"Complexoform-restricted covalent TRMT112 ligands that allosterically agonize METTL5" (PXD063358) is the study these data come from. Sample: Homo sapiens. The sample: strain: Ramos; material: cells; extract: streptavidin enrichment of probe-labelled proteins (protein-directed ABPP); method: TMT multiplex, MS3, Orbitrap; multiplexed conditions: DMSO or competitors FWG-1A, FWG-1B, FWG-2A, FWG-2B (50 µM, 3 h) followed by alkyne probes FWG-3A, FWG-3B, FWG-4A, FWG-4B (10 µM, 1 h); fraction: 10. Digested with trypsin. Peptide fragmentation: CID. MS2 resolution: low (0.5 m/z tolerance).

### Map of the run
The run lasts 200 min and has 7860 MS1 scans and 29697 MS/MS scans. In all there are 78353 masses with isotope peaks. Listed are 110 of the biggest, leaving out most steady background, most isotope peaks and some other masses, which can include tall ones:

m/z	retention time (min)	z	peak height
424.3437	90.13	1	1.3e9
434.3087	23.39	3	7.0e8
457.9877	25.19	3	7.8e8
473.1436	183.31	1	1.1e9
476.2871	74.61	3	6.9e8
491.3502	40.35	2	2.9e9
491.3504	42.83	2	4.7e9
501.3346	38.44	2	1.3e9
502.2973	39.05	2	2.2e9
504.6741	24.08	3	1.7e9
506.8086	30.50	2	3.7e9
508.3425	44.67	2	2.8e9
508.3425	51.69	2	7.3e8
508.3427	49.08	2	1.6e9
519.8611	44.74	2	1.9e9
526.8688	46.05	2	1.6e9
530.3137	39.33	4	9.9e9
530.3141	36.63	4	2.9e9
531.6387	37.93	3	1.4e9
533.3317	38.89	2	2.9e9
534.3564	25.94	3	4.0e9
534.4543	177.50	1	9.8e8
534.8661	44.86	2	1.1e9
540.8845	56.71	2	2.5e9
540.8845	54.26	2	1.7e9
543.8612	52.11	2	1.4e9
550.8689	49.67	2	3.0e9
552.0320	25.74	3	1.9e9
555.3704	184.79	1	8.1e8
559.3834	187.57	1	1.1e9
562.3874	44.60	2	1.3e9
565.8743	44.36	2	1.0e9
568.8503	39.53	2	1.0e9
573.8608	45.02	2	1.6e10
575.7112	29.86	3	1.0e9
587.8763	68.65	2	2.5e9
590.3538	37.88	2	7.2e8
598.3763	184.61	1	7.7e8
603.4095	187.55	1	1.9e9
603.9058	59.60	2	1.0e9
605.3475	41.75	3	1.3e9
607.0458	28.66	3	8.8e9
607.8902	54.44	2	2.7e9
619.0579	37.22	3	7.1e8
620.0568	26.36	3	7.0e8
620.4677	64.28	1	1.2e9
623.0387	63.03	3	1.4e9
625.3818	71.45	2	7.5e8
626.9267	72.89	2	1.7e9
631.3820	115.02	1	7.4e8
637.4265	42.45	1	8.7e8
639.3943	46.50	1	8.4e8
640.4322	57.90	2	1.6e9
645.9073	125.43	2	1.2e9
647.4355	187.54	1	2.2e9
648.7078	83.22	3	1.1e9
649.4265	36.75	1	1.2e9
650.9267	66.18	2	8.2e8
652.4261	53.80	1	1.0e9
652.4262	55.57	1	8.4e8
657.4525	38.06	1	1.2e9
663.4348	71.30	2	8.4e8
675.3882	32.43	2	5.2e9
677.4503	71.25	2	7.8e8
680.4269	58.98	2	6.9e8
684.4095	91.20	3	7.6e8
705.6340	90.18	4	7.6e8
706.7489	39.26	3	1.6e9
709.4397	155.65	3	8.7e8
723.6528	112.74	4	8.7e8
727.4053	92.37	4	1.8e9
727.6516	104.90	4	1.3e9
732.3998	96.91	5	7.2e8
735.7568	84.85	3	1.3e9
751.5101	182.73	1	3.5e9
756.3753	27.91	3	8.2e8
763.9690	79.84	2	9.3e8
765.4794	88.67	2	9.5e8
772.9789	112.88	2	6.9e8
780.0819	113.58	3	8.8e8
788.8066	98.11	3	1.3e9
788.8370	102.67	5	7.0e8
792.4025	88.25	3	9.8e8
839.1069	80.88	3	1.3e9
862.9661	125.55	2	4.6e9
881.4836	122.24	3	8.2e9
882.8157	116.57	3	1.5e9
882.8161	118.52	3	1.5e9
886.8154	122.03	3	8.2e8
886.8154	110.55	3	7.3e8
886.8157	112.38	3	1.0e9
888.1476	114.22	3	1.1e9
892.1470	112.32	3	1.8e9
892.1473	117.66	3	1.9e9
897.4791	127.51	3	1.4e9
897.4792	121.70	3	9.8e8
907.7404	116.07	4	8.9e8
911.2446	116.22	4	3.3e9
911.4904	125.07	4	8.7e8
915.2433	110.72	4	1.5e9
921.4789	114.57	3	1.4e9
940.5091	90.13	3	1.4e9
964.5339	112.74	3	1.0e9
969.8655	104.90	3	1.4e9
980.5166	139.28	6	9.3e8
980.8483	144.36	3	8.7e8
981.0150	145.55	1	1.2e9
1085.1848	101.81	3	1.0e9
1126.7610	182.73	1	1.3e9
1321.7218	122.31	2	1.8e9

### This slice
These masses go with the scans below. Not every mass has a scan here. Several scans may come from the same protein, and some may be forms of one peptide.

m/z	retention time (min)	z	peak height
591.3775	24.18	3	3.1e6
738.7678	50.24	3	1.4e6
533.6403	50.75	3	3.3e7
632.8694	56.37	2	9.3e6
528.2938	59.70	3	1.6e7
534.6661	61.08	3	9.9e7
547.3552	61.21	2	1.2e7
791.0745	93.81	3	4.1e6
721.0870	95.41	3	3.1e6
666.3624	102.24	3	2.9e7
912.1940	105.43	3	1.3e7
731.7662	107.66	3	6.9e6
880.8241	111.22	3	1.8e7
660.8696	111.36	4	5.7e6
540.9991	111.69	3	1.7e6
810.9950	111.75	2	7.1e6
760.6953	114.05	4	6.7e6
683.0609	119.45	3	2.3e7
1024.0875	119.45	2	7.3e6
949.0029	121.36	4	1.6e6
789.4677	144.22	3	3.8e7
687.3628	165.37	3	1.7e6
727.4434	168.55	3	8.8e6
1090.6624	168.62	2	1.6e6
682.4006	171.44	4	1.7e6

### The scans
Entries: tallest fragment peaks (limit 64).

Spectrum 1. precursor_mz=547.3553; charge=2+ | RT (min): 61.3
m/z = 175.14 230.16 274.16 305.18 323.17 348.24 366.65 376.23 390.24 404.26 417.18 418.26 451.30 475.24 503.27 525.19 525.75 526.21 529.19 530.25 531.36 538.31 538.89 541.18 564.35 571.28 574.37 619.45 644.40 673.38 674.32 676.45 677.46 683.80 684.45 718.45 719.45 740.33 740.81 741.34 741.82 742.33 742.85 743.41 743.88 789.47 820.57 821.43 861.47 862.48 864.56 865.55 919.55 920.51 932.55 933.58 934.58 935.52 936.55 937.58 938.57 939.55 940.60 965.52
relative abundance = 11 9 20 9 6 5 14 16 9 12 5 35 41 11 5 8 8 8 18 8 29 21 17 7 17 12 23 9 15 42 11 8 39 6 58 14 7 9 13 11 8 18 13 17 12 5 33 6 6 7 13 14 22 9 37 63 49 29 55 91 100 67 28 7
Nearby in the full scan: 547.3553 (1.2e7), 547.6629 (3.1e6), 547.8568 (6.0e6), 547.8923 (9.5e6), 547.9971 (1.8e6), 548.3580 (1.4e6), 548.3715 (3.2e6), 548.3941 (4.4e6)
Annotation: 175.14 y1; 274.16 y2; 619.45 y5; 718.45 y6; 376.23 b1; 475.24 b2; 574.37 b3; 673.38 b4; 820.57 b5; 919.55 b6; 503.27 y4-NH3; 348.24 a1; 538.31 precursor-H2O²⁺; 674.32 b4 M+1; 719.45 y6 M+1; 821.43 b5 M+1; 920.51 b6 M+1
Putative peptide: (+304.21)-AVVVFVR
How sure: 0.90
Protein: Peroxiredoxin-like 2C (PRXL2C, Q7RTV5)

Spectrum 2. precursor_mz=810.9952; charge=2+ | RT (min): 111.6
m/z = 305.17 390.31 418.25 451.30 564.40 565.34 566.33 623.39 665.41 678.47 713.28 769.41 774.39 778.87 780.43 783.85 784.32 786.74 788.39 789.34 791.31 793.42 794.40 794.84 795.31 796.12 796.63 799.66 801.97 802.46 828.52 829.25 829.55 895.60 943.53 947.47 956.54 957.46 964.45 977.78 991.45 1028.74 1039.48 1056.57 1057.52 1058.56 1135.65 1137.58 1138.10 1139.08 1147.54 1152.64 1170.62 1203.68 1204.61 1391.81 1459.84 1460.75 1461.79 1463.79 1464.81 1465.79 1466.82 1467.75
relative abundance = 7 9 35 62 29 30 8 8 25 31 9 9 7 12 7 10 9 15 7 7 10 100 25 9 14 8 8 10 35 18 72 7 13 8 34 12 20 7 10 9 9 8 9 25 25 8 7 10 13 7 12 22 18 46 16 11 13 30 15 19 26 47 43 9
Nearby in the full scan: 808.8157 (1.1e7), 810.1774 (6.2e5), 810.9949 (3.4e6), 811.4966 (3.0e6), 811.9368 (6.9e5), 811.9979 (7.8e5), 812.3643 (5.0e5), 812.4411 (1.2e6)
Annotation: 451.30 y1; 564.40 y2; 665.41 y3; 828.52 y4; 943.53 y5; 1056.57 y6; 1203.68 y7; 418.25 b1; 565.34 b2; 678.47 b3; 793.42 b4; 956.54 b5; 1170.62 b7; 1039.48 b6-H2O; 1152.64 b7-H2O; 390.31 a1; 801.97 precursor-H2O²⁺; 566.33 b2 M+1; 794.40 b4 M+1; 957.46 b5 M+1; 1204.61 y7 M+1
Putative peptide: (+304.21)-LFLDYTIK(+304.21)
How sure: 0.99
Protein: Kinetochore protein NDC80 homolog (NDC80, O14777)

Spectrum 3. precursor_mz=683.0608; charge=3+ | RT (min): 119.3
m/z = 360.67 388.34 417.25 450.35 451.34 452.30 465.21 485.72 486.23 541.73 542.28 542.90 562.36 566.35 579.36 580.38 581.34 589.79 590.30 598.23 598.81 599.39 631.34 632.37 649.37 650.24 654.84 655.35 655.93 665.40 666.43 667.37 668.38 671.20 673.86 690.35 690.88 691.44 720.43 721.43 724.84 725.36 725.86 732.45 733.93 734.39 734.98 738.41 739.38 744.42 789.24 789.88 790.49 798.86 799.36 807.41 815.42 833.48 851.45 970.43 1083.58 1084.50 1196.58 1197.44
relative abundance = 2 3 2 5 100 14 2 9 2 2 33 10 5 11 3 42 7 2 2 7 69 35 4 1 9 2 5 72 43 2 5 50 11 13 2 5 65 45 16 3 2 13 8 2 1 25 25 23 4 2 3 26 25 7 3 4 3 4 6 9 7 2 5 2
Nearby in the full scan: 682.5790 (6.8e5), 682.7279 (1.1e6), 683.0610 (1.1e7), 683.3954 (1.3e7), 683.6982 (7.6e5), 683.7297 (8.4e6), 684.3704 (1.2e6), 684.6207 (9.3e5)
Annotation: 451.34 y1; 580.38 y2; 667.37 y3; 738.41 y4; 851.45 y5; 566.35 b2; 807.41 b5; 970.43 b6; 485.72 b6²⁺; 1083.58 b7; 542.28 b7²⁺; 1196.58 b8; 598.81 b8²⁺; 655.35 b9²⁺; 690.88 b10²⁺; 734.39 b11²⁺; 562.36 y2-H2O; 720.43 y4-H2O; 833.48 y5-H2O; 725.36 b11-H2O²⁺; 649.37 y9²⁺ or y3-H2O; 581.34 y2 M+1; 668.38 y3 M+1; 739.38 y4 M+1; 1084.50 b7 M+1; 1197.44 b8 M+1
Putative peptide: (+304.21)-FNPSGYLLLASEK(+304.21)
How sure: 0.99
Protein: FAD-dependent oxidoreductase domain-containing protein 1 (FOXRED1, Q96CU9)

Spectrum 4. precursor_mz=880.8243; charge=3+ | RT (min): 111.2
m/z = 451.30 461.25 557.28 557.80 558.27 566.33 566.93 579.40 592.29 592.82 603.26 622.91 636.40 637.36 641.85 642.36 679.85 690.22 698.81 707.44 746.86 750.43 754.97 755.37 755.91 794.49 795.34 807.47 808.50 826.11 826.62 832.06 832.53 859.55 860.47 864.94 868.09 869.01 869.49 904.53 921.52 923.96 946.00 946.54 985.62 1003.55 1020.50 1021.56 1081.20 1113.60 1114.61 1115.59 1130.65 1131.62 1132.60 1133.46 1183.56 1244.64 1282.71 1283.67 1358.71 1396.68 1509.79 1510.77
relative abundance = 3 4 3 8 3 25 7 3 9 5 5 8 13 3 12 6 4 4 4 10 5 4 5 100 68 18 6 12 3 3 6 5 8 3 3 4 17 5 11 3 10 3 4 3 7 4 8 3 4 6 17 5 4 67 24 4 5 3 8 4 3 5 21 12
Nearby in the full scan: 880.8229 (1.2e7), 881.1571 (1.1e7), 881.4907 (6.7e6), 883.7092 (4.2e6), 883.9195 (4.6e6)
Annotation: 579.40 y2; 750.43 y4; 807.47 y5; 921.52 y6; 461.25 y6²⁺; 1131.62 y8; 566.33 y8²⁺; 1244.64 y9; 622.91 y9²⁺; 1358.71 y10; 679.85 y10²⁺; 923.96 y14²⁺; 707.44 b4; 794.49 b5; 1020.50 b7; 1183.56 b8; 592.29 b8²⁺; 1282.71 b9; 641.85 b9²⁺; 1396.68 b10; 1509.79 b11; 755.37 b11²⁺; 860.47 b13²⁺; 946.00 b15²⁺; 904.53 y6-NH3; 1113.60 y8-H2O; 1114.61 y8-NH3; 636.40 y3 or b3; 795.34 b5 M+1; 808.50 y5 M+1; 1021.56 b7 M+1; 1115.59 y8-NH3 M+1; 1132.60 y8 M+1; 1283.67 b9 M+1; 1510.77 b11 M+1
Putative peptide: (+304.21)-AFLASPEYVNLPINGNGK(+304.21)Q
How sure: 0.99
Protein: Glutathione S-transferase P (GSTP1, P09211)

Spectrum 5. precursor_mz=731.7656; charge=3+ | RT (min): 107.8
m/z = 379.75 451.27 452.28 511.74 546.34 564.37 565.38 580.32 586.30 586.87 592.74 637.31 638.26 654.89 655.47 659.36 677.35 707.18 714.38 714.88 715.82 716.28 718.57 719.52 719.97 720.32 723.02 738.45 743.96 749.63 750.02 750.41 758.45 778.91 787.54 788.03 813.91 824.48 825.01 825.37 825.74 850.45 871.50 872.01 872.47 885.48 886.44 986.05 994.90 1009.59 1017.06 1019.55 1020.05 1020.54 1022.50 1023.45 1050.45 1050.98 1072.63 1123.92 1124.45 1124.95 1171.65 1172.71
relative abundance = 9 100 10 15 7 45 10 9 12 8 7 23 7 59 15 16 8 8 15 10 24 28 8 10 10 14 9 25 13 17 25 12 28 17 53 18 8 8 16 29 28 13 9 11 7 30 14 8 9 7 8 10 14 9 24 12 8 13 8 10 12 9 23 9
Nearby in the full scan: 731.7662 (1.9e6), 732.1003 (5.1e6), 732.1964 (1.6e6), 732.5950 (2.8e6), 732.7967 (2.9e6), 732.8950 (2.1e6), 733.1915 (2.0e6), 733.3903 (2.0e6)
Annotation: 451.27 y1; 580.32 y2; 637.31 y3; 738.45 y4; 885.48 y5; 1022.50 y6; 511.74 y6²⁺; 718.57 y10²⁺; 824.48 y12²⁺; 546.34 b3; 659.36 b4; 758.45 b5; 871.50 b6; 1072.63 b8; 1171.65 b9; 586.30 b9²⁺; 654.89 b10²⁺; 778.91 b12²⁺; 872.01 b14²⁺; 719.52 b11-H2O²⁺; 452.28 y1 M+1; 638.26 y3 M+1; 886.44 y5 M+1; 1023.45 y6 M+1; 1172.71 b9 M+1
Putative peptide: (+304.21)-GLALVLSNVHFTGEK(+304.21)
How sure: 0.99
Protein: Caspase-2 (CASP2, P42575)

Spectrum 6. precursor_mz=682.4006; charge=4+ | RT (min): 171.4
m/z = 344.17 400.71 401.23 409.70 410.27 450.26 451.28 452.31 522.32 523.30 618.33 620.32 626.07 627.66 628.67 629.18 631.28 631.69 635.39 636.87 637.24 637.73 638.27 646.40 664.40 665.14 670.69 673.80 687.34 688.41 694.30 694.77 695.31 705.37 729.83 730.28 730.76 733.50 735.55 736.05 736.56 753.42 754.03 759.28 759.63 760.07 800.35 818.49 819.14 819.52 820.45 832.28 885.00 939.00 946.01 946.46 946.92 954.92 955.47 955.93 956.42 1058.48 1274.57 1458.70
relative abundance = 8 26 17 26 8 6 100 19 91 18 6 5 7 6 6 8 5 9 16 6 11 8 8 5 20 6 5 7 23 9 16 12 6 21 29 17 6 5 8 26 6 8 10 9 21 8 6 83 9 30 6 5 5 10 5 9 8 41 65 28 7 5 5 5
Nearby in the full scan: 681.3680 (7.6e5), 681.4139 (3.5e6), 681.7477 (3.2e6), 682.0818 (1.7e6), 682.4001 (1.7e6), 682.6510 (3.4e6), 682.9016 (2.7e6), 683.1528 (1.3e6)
Annotation: 451.28 y1; 522.32 y2; 635.39 y3; 955.47 y14²⁺; 705.37 b4; 818.49 b5; 409.70 b5²⁺; 939.00 b14²⁺; 946.01 y14-H2O²⁺; 687.34 b4-H2O; 452.31 y1 M+1; 523.30 y2 M+1; 688.41 b4-H2O M+1
Putative peptide: (+304.21)-SLLSIPNTDYIQLLSEIAK(+304.21)
How sure: 0.90
Protein: Interferon-inducible double-stranded RNA-dependent protein kinase activator A (PRKRA, O75569)

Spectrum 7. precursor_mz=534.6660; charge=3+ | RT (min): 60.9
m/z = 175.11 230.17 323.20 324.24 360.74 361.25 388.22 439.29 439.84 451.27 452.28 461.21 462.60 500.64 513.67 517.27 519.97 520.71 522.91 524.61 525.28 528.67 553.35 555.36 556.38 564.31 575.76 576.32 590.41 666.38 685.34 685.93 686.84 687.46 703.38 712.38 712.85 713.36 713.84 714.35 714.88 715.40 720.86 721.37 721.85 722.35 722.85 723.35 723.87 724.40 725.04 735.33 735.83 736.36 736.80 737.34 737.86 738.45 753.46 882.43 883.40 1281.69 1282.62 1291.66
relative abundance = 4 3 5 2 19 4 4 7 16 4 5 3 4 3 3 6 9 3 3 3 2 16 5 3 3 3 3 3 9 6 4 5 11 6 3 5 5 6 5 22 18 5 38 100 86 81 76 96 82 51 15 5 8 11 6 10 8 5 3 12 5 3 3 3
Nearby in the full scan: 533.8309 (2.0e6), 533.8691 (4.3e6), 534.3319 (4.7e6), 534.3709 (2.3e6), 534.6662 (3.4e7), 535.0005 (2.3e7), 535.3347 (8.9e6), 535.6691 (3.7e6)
Annotation: 175.11 y1; 360.74 y3²⁺; 575.76 y7²⁺; 452.28 b1; 553.35 b2; 666.38 b3; 753.46 b4; 882.43 b5; 714.35 b7²⁺; 590.41 y2-NH3; 528.67 precursor-H2O³⁺; 883.40 b5 M+1
Putative peptide: (+304.21)-FTLSEIK(+304.21)R
How sure: 0.90
Protein: Cyclin-dependent kinase 9 (CDK9, P50750)

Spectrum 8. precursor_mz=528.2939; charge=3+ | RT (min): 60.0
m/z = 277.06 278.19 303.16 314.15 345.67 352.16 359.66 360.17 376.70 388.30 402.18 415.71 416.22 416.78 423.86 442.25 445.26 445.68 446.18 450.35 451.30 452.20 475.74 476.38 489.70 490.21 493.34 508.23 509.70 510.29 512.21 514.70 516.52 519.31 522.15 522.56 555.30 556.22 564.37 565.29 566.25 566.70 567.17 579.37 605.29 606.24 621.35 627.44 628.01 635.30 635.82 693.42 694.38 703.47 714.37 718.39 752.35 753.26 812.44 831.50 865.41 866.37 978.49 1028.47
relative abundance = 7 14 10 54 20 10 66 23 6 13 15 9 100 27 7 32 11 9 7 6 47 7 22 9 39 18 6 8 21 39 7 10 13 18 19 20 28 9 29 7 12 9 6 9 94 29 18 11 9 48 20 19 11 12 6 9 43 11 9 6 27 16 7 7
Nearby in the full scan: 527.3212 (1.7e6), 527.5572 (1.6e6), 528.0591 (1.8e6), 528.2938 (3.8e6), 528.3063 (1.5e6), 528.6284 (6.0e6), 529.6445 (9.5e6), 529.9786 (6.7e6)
Annotation: 314.15 y3; 451.30 y4; 508.23 y5; 605.29 y6; 303.16 y6²⁺; 752.35 y7; 376.70 y7²⁺; 865.41 y8; 1028.47 y9; 514.70 y9²⁺; 442.25 b1; 555.30 b2; 278.19 b2²⁺; 718.39 b3; 359.66 b3²⁺; 831.50 b4; 416.22 b4²⁺; 978.49 b5; 489.70 b5²⁺; 635.30 b8²⁺; 522.56 precursor-H2O³⁺; 452.20 y4 M+1; 556.22 b2 M+1; 606.24 y6 M+1; 753.26 y7 M+1; 866.37 y8 M+1
Putative peptide: (+304.21)-HLYLFPGHPPT
How sure: 0.99
Protein: Caspase-2 (CASP2, P42575)

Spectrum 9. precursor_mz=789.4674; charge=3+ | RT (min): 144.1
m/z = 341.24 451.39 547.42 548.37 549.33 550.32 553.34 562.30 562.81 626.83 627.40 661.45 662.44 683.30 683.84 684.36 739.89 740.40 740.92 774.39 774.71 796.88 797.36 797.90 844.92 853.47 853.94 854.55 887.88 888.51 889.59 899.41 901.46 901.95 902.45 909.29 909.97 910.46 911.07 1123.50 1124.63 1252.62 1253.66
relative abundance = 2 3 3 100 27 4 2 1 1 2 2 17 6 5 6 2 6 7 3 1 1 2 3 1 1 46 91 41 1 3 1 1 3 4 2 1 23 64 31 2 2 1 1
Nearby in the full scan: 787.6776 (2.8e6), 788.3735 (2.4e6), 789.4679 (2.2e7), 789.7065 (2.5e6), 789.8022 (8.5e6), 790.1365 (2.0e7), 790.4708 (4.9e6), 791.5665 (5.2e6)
Annotation: 451.39 y1; 661.45 y3; 888.51 y5; 1252.62 b9; 683.84 b10²⁺; 740.40 b11²⁺; 853.94 b13²⁺; 553.34 b8-H2O²⁺; 548.37 y2 or b3; 909.97 b14²⁺ or y13²⁺; 662.44 y3 M+1; 889.59 y5 M+1; 1253.66 b9 M+1
Putative peptide: (+304.21)-VGSFSQNVELLNLLPK(+304.21)
How sure: 0.99
Protein: Caspase-2 (CASP2, P42575)

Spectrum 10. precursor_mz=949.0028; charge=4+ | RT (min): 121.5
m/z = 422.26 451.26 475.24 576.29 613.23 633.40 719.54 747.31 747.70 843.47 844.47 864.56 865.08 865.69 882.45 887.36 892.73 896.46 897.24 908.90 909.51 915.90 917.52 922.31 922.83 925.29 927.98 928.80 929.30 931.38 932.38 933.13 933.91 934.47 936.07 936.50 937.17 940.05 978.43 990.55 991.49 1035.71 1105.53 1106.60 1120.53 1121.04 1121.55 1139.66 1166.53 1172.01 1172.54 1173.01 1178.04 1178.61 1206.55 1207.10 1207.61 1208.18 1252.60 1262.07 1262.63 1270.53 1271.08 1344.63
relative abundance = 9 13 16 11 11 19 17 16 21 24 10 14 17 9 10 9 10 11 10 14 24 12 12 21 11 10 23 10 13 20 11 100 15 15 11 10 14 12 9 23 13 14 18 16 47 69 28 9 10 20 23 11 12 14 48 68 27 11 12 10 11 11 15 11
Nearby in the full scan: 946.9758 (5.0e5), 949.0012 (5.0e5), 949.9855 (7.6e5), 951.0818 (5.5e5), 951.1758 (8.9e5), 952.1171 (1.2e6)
Annotation: 936.50 y7; 1121.04 y21²⁺; 1178.61 y22²⁺; 1207.10 y23²⁺; 1271.08 y24²⁺; 1344.63 y25²⁺; 475.24 b2; 576.29 b3; 633.40 b4; 843.47 b6; 990.55 b7; 1105.53 b8; 1252.60 b9; 844.47 b6 M+1; 991.49 b7 M+1; 1106.60 b8 M+1
Putative peptide: (+304.21)-AVTGPLFDFQGDPAQQGGTLILGPGNNIHFIHR selected as M+1
How sure: 0.80
Other contenders: (+304.21)-AVTGPLFDFQGDPAQQGGTLILGPGN(+0.98)NIHFIHR (0.10)
Protein: Peroxiredoxin-like 2C (PRXL2C, Q7RTV5)

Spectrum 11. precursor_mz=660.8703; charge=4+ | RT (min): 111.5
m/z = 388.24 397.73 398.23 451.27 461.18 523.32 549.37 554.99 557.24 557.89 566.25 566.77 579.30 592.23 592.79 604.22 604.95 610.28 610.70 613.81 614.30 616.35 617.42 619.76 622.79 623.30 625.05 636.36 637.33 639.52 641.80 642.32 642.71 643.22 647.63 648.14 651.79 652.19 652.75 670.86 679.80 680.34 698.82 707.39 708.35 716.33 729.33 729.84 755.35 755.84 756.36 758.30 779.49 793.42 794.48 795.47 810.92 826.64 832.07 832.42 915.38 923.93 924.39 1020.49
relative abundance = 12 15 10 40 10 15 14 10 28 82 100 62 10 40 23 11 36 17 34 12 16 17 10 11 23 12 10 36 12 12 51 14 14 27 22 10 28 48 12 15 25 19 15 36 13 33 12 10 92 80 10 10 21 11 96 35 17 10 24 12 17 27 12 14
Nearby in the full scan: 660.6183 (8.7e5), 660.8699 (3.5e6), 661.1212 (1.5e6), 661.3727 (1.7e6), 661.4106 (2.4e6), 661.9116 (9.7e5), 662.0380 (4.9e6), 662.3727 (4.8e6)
Same neutral mass as scan 4, at another charge and at about the same time. The peaks in common include scan 4's b7, b9²⁺, b11²⁺, y2, y8²⁺, y9²⁺, y10²⁺ and y14²⁺.
Annotation: 579.30 y2; 566.25 y8²⁺; 622.79 y9²⁺; 679.80 y10²⁺; 729.33 y11²⁺; 810.92 y12²⁺; 923.93 y14²⁺; 523.32 b2; 707.39 b4; 794.48 b5; 1020.49 b7; 641.80 b9²⁺; 698.82 b10²⁺; 755.35 b11²⁺; 636.36 y3 or b3; 708.35 b4 M+1; 795.47 b5 M+1
Putative peptide: (+304.21)-AFLASPEYVNLPINGNGK(+304.21)Q
How sure: 0.99
Protein: Glutathione S-transferase P (GSTP1, P09211)

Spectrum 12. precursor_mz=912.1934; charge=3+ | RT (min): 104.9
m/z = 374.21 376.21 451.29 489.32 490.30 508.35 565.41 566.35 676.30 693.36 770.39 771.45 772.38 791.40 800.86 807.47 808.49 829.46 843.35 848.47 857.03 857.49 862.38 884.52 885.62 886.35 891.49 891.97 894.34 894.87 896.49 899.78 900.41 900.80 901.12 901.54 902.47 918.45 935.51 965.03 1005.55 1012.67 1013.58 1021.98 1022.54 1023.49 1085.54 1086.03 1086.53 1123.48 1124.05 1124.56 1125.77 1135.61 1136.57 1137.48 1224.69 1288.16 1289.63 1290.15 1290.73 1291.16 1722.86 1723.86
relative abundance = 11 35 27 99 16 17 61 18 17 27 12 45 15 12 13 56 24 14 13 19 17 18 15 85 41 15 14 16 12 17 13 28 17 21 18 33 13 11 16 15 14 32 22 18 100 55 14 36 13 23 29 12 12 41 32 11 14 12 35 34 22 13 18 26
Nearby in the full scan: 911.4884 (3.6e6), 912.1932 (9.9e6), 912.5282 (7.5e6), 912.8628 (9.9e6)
Annotation: 451.29 y1; 508.35 y2; 565.41 y3; 693.36 y4; 807.47 y5; 935.51 y6; 1022.54 y7; 1135.61 y8; 1722.86 y13; 862.38 y13²⁺; 1012.67 b7; 800.86 b12²⁺; 857.49 b13²⁺; 900.41 b14²⁺; 965.03 b15²⁺; 1021.98 b16²⁺; 1086.03 b17²⁺; 676.30 y4-NH3; 918.45 y6-NH3; 1005.55 y7-NH3; 891.49 b14-H2O²⁺; 848.47 b13-NH3²⁺ or b13-H2O²⁺; 566.35 y3 M+1; 808.49 y5 M+1; 1013.58 b7 M+1; 1023.49 y7 M+1; 1136.57 y8 M+1
Putative peptide: ALPGQLK(+304.21)PFETLLSQNQGGK(+304.21)
How sure: 0.90
Protein: Glutathione S-transferase P (GSTP1, P09211)

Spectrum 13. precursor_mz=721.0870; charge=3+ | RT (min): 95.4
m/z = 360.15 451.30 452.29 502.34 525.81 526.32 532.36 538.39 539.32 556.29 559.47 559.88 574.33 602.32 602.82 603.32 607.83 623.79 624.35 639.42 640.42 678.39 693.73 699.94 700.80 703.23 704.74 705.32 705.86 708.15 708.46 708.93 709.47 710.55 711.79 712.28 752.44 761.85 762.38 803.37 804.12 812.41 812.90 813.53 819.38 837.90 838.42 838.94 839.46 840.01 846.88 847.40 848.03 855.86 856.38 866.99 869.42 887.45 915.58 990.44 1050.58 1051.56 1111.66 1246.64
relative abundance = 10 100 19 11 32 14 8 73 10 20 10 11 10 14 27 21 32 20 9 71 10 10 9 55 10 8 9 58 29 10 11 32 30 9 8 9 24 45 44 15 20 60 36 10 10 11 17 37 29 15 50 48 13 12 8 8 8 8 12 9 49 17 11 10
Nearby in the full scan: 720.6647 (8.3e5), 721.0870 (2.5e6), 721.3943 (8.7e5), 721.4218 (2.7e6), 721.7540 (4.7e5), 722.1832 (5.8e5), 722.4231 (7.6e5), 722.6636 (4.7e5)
Annotation: 451.30 y1; 538.39 y2; 639.42 y3; 752.44 y4; 915.58 y5; 1111.66 y7; 556.29 y7²⁺; 887.45 b5; 1050.58 b6; 525.81 b6²⁺; 574.33 b7²⁺; 1246.64 b8; 623.79 b8²⁺; 705.32 b9²⁺; 761.85 b10²⁺; 812.41 b11²⁺; 869.42 b5-H2O; 846.88 b12-H2O²⁺; 452.29 y1 M+1; 539.32 y2 M+1; 640.42 y3 M+1; 1051.56 b6 M+1
Putative peptide: (+304.21)-QLLNNYPVYITSK(+304.21)
How sure: 0.99
Protein: BEN domain-containing protein 4 (BEND4, Q6ZU67)

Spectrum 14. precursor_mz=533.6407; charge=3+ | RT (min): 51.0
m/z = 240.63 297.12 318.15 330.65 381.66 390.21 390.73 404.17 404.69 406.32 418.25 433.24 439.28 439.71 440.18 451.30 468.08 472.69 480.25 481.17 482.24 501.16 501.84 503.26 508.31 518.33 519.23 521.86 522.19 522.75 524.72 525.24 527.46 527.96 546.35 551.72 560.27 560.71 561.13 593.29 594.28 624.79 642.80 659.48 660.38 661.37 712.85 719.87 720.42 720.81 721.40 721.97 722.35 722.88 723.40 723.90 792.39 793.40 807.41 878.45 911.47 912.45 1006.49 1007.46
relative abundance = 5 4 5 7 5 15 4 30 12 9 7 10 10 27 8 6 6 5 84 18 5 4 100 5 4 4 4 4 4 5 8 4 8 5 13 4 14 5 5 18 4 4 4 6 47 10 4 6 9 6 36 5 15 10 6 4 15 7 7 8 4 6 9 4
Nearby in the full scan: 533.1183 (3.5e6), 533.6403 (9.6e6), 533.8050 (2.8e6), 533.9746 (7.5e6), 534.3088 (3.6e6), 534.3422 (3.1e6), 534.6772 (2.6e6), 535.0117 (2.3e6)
Annotation: 480.25 y4; 240.63 y4²⁺; 593.29 y5; 297.12 y5²⁺; 721.40 y6; 792.39 y7; 527.46 y9²⁺; 418.25 b1; 546.35 b2; 660.38 b3; 807.41 b4; 404.17 b4²⁺; 878.45 b5; 439.71 b5²⁺; 1006.49 b6; 560.27 b7²⁺; 712.85 b10²⁺; 390.21 a1; 481.17 y4 M+1; 594.28 y5 M+1; 661.37 b3 M+1; 793.40 y7 M+1; 1007.46 b6 M+1
Putative peptide: (+304.21)-LQNFAQLPAHR
How sure: 0.99
Protein: Caspase-2 (CASP2, P42575)

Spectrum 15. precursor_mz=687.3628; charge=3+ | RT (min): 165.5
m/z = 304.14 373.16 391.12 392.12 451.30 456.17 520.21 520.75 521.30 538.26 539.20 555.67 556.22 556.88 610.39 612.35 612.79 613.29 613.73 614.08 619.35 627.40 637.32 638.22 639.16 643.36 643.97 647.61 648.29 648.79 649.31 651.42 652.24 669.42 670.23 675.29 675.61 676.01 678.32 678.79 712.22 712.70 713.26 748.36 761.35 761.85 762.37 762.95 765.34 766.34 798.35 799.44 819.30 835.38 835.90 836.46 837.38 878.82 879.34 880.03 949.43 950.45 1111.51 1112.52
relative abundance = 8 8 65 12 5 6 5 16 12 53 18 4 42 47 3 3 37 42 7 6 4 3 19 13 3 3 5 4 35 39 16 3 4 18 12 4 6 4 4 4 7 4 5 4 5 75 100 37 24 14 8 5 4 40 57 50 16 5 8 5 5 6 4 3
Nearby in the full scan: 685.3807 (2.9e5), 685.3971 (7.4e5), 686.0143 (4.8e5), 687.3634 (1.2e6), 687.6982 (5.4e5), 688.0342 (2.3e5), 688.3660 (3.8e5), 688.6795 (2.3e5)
Annotation: 304.14 y2; 391.12 y3; 538.26 y4; 637.32 y5; 765.34 y6; 836.46 y7; 949.43 y8; 798.35 b4; 520.75 b6²⁺; 1111.51 b7; 556.22 b7²⁺; 613.29 b8²⁺; 648.79 b9²⁺; 762.37 b11²⁺; 835.90 b12²⁺; 879.34 b13²⁺; 373.16 y3-H2O; 520.21 y4-H2O; 619.35 y5-H2O; 748.36 y6-NH3; 392.12 y3 M+1; 539.20 y4 M+1; 766.34 y6 M+1; 799.44 b4 M+1; 837.38 y7 M+1; 1112.52 b7 M+1
Putative peptide: (+304.21)-GSWYIEALAQVFSER
How sure: 0.99
Protein: Caspase-2 (CASP2, P42575)

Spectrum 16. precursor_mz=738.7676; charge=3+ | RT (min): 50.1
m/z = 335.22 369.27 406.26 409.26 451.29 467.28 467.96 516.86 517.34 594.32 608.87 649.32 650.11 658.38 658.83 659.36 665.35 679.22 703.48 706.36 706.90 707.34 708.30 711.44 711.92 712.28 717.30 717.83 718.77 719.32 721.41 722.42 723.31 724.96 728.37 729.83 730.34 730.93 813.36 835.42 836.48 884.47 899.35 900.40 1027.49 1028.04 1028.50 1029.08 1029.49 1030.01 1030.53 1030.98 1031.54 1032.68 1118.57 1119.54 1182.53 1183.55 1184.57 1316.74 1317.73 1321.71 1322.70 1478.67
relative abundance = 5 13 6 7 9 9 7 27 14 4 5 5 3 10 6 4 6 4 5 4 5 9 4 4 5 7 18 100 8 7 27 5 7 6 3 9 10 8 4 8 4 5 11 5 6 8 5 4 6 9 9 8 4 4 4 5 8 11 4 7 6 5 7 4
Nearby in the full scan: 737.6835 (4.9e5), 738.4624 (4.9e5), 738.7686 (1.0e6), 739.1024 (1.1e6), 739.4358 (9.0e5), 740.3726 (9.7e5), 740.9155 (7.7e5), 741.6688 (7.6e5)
Annotation: 899.35 y9; 1182.53 y12; 369.27 b1²⁺; 467.28 b3²⁺; 1032.68 b4; 516.86 b4²⁺; 608.87 b6²⁺; 658.38 b7²⁺; 707.34 b8²⁺; 730.34 y15-H2O²⁺; 900.40 y9 M+1
Putative peptide: (+304.21)-K(+304.21)PVVPSVPM(+15.99)ASPAPGR
How sure: 0.90
Protein: Death-inducer obliterator 1 (DIDO1, Q9BTC0)

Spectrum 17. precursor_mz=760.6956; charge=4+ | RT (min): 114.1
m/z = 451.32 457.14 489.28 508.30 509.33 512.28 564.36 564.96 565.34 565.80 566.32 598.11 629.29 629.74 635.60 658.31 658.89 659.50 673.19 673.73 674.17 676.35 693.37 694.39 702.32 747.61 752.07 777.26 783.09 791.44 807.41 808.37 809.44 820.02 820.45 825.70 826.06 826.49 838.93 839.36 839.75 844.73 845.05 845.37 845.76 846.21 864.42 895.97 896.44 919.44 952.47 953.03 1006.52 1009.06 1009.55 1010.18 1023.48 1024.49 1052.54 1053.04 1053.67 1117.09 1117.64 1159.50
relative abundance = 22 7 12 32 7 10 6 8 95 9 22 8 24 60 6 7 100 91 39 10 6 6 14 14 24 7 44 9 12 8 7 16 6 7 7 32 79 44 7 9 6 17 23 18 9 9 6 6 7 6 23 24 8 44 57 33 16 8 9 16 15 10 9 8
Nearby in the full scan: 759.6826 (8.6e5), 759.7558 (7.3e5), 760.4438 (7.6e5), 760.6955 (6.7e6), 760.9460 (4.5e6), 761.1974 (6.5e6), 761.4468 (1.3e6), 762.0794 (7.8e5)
Relative to scan 12, this peptide measures about 305.19 Da heavier. Shared peaks include that scan's y1, y2, y3 and y4. Moved by the same mass, divided by the ion's charge: that scan's b12²⁺ to 953.03, b14²⁺ to 1052.54.
Annotation: 451.32 y1; 508.30 y2; 565.34 y3; 693.37 y4; 808.37 y5; 1023.48 y7; 512.28 y7²⁺; 489.28 b2; 658.89 b7²⁺; 895.97 b11²⁺; 953.03 b12²⁺; 1009.55 b13²⁺; 1052.54 b14²⁺; 1117.09 b15²⁺; 919.44 y6-NH3; 1006.52 y7-NH3; 509.33 y2 M+1; 809.44 y5 M+1; 1024.49 y7 M+1
Putative peptide: (+304.21)-ALPGQLK(+304.21)PFETLLSQN(+0.98)QGGK(+304.21)
How sure: 0.50
Other contenders: (+304.21)-ALPGQLK(+304.21)PFETLLSQNQ(+0.98)GGK(+304.21) (0.30); (+304.21)-ALPGQLK(+304.21)PFETLLSQ(+0.98)NQGGK(+304.21) (0.10)
Protein: Glutathione S-transferase P (GSTP1, P09211)

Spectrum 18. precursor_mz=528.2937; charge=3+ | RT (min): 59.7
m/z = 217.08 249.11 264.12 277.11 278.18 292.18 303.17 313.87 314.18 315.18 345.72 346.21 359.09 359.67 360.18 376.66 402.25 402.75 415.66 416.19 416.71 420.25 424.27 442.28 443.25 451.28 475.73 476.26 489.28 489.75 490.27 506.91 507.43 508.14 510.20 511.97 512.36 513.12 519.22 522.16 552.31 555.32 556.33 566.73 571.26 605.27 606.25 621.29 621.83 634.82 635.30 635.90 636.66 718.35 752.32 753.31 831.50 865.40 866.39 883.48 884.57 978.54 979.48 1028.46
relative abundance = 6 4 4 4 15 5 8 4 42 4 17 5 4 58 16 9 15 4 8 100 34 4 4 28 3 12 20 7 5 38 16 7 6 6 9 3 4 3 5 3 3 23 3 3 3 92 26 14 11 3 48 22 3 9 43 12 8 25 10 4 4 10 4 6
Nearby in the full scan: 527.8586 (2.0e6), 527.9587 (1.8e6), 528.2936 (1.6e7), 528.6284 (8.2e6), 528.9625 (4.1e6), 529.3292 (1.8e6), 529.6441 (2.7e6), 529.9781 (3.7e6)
Same precursor as scan 8 and at about the same time. Shared peaks include scan 8's y3, y4, y6, y6²⁺, y7, y7²⁺, y8 and y9.
Annotation: 217.08 y2; 314.18 y3; 451.28 y4; 605.27 y6; 303.17 y6²⁺; 752.32 y7; 376.66 y7²⁺; 865.40 y8; 1028.46 y9; 571.26 y10²⁺; 442.28 b1; 555.32 b2; 278.18 b2²⁺; 718.35 b3; 359.67 b3²⁺; 831.50 b4; 416.19 b4²⁺; 978.54 b5; 489.75 b5²⁺; 566.73 b7²⁺; 635.30 b8²⁺; 443.25 b1 M+1; 556.33 b2 M+1; 606.25 y6 M+1; 753.31 y7 M+1; 866.39 y8 M+1; 979.48 b5 M+1
Putative peptide: (+304.21)-HLYLFPGHPPT
How sure: 0.99
Protein: Caspase-2 (CASP2, P42575)

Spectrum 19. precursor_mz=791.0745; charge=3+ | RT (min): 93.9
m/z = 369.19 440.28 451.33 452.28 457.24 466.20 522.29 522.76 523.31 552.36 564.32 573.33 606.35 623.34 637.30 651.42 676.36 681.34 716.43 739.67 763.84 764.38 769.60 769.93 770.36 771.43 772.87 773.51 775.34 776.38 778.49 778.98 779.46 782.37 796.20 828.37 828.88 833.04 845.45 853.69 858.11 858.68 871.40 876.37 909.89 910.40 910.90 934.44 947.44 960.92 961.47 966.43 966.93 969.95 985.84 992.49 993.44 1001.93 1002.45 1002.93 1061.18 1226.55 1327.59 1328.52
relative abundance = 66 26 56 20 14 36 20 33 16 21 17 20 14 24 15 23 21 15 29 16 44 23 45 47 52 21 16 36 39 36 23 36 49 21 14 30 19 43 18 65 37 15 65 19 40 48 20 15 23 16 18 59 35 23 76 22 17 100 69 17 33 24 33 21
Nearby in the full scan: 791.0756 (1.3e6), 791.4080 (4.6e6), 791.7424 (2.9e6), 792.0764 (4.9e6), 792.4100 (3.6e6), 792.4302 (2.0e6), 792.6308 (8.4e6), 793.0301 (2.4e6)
Annotation: 369.19 y3; 440.28 y4; 716.43 y6; 845.45 y7; 992.49 y8; 1226.55 y10; 1327.59 y11; 606.35 b3; 466.20 b6²⁺; 522.76 b7²⁺; 573.33 b8²⁺; 763.84 b11²⁺; 828.37 b12²⁺; 910.40 b13²⁺; 966.43 b14²⁺; 1001.93 b15²⁺; 681.34 b10-H2O²⁺; 993.44 y8 M+1; 1328.52 y11 M+1
Putative peptide: (+304.21)-GMLSTHLTSM(+15.99)FEYLAPPR
How sure: 0.99
Protein: Cyclin-dependent kinase 9 (CDK9, P50750)

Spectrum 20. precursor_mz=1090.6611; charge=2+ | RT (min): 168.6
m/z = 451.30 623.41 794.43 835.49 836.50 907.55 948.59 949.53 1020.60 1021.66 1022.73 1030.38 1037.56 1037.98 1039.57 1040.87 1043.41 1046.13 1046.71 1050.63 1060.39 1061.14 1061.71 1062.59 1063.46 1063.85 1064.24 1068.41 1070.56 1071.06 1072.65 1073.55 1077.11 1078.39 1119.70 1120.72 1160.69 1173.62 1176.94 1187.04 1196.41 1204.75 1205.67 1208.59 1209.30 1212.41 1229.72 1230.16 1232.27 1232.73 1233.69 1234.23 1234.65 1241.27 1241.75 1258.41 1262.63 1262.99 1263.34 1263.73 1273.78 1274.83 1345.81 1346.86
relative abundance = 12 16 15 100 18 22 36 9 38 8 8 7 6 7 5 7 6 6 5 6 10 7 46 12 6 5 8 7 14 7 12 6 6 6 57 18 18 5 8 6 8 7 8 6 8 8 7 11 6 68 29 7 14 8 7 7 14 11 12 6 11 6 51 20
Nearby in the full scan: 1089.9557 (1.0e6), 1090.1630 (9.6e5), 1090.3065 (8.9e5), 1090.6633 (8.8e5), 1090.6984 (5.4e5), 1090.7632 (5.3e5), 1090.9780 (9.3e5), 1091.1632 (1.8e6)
Annotation: 451.30 y1; 623.41 y3; 835.49 y5; 948.59 y6; 1061.71 y7; 1160.69 y8; 1273.78 y9; 794.43 b4; 907.55 b5; 1020.60 b6; 1119.70 b7; 1232.73 b8; 1345.81 b9; 1204.75 a8; 836.50 y5 M+1; 949.53 y6 M+1; 1021.66 b6 M+1; 1062.59 y7 M+1; 1120.72 b7 M+1; 1233.69 b8 M+1; 1274.83 y9 M+1; 1346.86 b9 M+1
Putative peptide: (+304.21)-VFNELLVLLPDTAK(+304.21)
How sure: 0.99
Protein: E3 ubiquitin-protein ligase ZNF598 (ZNF598, Q86UK7)

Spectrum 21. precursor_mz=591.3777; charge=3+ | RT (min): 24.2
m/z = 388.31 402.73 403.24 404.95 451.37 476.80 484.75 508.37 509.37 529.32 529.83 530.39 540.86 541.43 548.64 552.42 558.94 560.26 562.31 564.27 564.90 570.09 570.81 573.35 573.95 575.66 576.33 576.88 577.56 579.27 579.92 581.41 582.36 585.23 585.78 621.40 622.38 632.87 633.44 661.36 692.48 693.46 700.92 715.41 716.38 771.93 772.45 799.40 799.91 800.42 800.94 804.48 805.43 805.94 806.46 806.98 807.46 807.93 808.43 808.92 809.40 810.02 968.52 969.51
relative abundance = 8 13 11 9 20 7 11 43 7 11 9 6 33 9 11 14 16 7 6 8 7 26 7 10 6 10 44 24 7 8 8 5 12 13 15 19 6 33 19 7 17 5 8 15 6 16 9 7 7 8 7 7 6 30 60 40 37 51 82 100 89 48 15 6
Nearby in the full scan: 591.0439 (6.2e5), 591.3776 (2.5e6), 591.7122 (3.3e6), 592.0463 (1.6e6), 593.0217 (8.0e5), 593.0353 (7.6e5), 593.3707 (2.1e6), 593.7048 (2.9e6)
Annotation: 451.37 y1; 508.37 y2; 621.40 y3; 692.48 y4; 808.43 b2; 404.95 b2²⁺; 476.80 b4²⁺; 540.86 b5²⁺; 576.33 b6²⁺; 632.87 b7²⁺; 661.36 b8²⁺; 622.38 y3 M+1; 693.46 y4 M+1
Putative peptide: (+304.21)-K(+304.21)ASGQAIGK(+304.21)
How sure: 0.99
Protein: Helicase POLQ-like (HELQ, Q8TDG4)

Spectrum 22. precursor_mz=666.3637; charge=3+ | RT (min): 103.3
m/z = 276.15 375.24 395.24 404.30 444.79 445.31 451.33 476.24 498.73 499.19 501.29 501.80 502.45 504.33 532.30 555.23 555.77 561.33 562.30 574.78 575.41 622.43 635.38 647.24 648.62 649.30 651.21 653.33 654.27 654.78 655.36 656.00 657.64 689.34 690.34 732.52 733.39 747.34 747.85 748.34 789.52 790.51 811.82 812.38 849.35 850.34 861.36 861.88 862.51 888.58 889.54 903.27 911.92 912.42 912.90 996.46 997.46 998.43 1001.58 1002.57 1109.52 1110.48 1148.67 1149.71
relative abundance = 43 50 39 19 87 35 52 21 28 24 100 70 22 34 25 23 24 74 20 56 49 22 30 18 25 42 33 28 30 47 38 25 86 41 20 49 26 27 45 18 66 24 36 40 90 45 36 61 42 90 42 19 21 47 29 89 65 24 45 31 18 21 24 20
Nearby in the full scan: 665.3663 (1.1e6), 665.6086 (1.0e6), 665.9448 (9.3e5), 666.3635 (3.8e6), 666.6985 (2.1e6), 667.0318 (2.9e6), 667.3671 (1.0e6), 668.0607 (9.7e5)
Annotation: 276.15 y2; 375.24 y3; 504.33 y4; 561.33 y5; 689.34 y6; 849.35 y7; 996.46 y8; 498.73 y8²⁺; 1109.52 y9; 555.77 y9²⁺; 404.30 b1; 532.30 b2; 732.52 b4; 789.52 b5; 888.58 b6; 1001.58 b7; 501.29 b7²⁺; 1148.67 b8; 574.78 b8²⁺; 654.78 b9²⁺; 747.85 b11²⁺; 812.38 b12²⁺; 861.88 b13²⁺; 912.42 b14²⁺; 903.27 b14-H2O²⁺; 562.30 y5 M+1; 690.34 y6 M+1; 790.51 b5 M+1; 850.34 y7 M+1; 889.54 b6 M+1; 997.46 y8 M+1; 1002.57 b7 M+1; 1149.71 b8 M+1
Putative peptide: (+304.21)-VQSLGVLFC(+57.02)QGEVTR
How sure: 0.99
Protein: FAD-dependent oxidoreductase domain-containing protein 1 (FOXRED1, Q96CU9)

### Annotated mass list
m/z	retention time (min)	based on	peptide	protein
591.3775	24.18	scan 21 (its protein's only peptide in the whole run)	(+304.21)-K(+304.21)ASGQAIGK(+304.21)	HELQ (rests on one peptide)
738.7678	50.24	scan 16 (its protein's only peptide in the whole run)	(+304.21)-K(+304.21)PVVPSVPM(+15.99)ASPAPGR	DIDO1 (rests on one peptide)
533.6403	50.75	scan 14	(+304.21)-LQNFAQLPAHR	CASP2
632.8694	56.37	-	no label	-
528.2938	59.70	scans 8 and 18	(+304.21)-HLYLFPGHPPT	CASP2
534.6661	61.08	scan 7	(+304.21)-FTLSEIK(+304.21)R	CDK9
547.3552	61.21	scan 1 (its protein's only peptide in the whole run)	(+304.21)-AVVVFVR	PRXL2C (rests on one peptide)
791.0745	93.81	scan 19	(+304.21)-GMLSTHLTSM(+15.99)FEYLAPPR	CDK9
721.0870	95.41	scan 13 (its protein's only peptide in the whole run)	(+304.21)-QLLNNYPVYITSK(+304.21)	BEND4 (rests on one peptide)
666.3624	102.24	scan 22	(+304.21)-VQSLGVLFC(+57.02)QGEVTR	FOXRED1
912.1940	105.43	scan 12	ALPGQLK(+304.21)PFETLLSQNQGGK(+304.21)	GSTP1
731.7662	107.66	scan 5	(+304.21)-GLALVLSNVHFTGEK(+304.21)	CASP2
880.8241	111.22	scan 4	(+304.21)-AFLASPEYVNLPINGNGK(+304.21)Q	GSTP1
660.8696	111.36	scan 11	(+304.21)-AFLASPEYVNLPINGNGK(+304.21)Q	GSTP1
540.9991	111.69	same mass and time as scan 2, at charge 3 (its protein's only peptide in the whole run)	(+304.21)-LFLDYTIK(+304.21)	NDC80 (rests on one peptide)
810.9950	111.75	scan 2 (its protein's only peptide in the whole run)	(+304.21)-LFLDYTIK(+304.21)	NDC80 (rests on one peptide)
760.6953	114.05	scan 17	(+304.21)-ALPGQLK(+304.21)PFETLLSQN(+0.98)QGGK(+304.21) (site uncertain)	GSTP1
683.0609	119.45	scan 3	(+304.21)-FNPSGYLLLASEK(+304.21)	FOXRED1
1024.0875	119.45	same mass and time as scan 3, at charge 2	(+304.21)-FNPSGYLLLASEK(+304.21)	FOXRED1
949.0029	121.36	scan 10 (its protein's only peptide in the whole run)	(+304.21)-AVTGPLFDFQGDPAQQGGTLILGPGNNIHFIHR selected as M+1 (uncertain)	PRXL2C (rests on one peptide)
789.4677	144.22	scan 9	(+304.21)-VGSFSQNVELLNLLPK(+304.21)	CASP2
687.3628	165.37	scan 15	(+304.21)-GSWYIEALAQVFSER	CASP2
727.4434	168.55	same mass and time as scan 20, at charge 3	(+304.21)-VFNELLVLLPDTAK(+304.21)	ZNF598
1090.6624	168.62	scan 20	(+304.21)-VFNELLVLLPDTAK(+304.21)	ZNF598
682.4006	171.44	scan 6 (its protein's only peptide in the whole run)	(+304.21)-SLLSIPNTDYIQLLSEIAK(+304.21)	PRKRA (rests on one peptide)

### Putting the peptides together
- Scans 1 and 10: 2 peptides of Peroxiredoxin-like 2C (PRXL2C, Q7RTV5). These scans cover residues 58-64 and 161-193 of its 226 residues.
- Scans 3 and 22: 2 peptides of FAD-dependent oxidoreductase domain-containing protein 1 (FOXRED1, Q96CU9). These scans cover residues 154-166 and 231-245 of its 486 residues.
- Scans 4, 11, 12 and 17: 2 peptides of Glutathione S-transferase P (GSTP1, P09211). These scans cover residues 122-141 and 192-210 of its 210 residues.
- Scans 5, 8, 9, 14, 15 and 18: 5 peptides of Caspase-2 (CASP2, P42575). These scans cover residues 78-93, 200-214, 255-265, 383-397 and 442-452 of its 452 residues.
- Scans 7 and 19: 2 peptides of Cyclin-dependent kinase 9 (CDK9, P50750). These scans cover residues 121-128 and 326-343 of its 372 residues.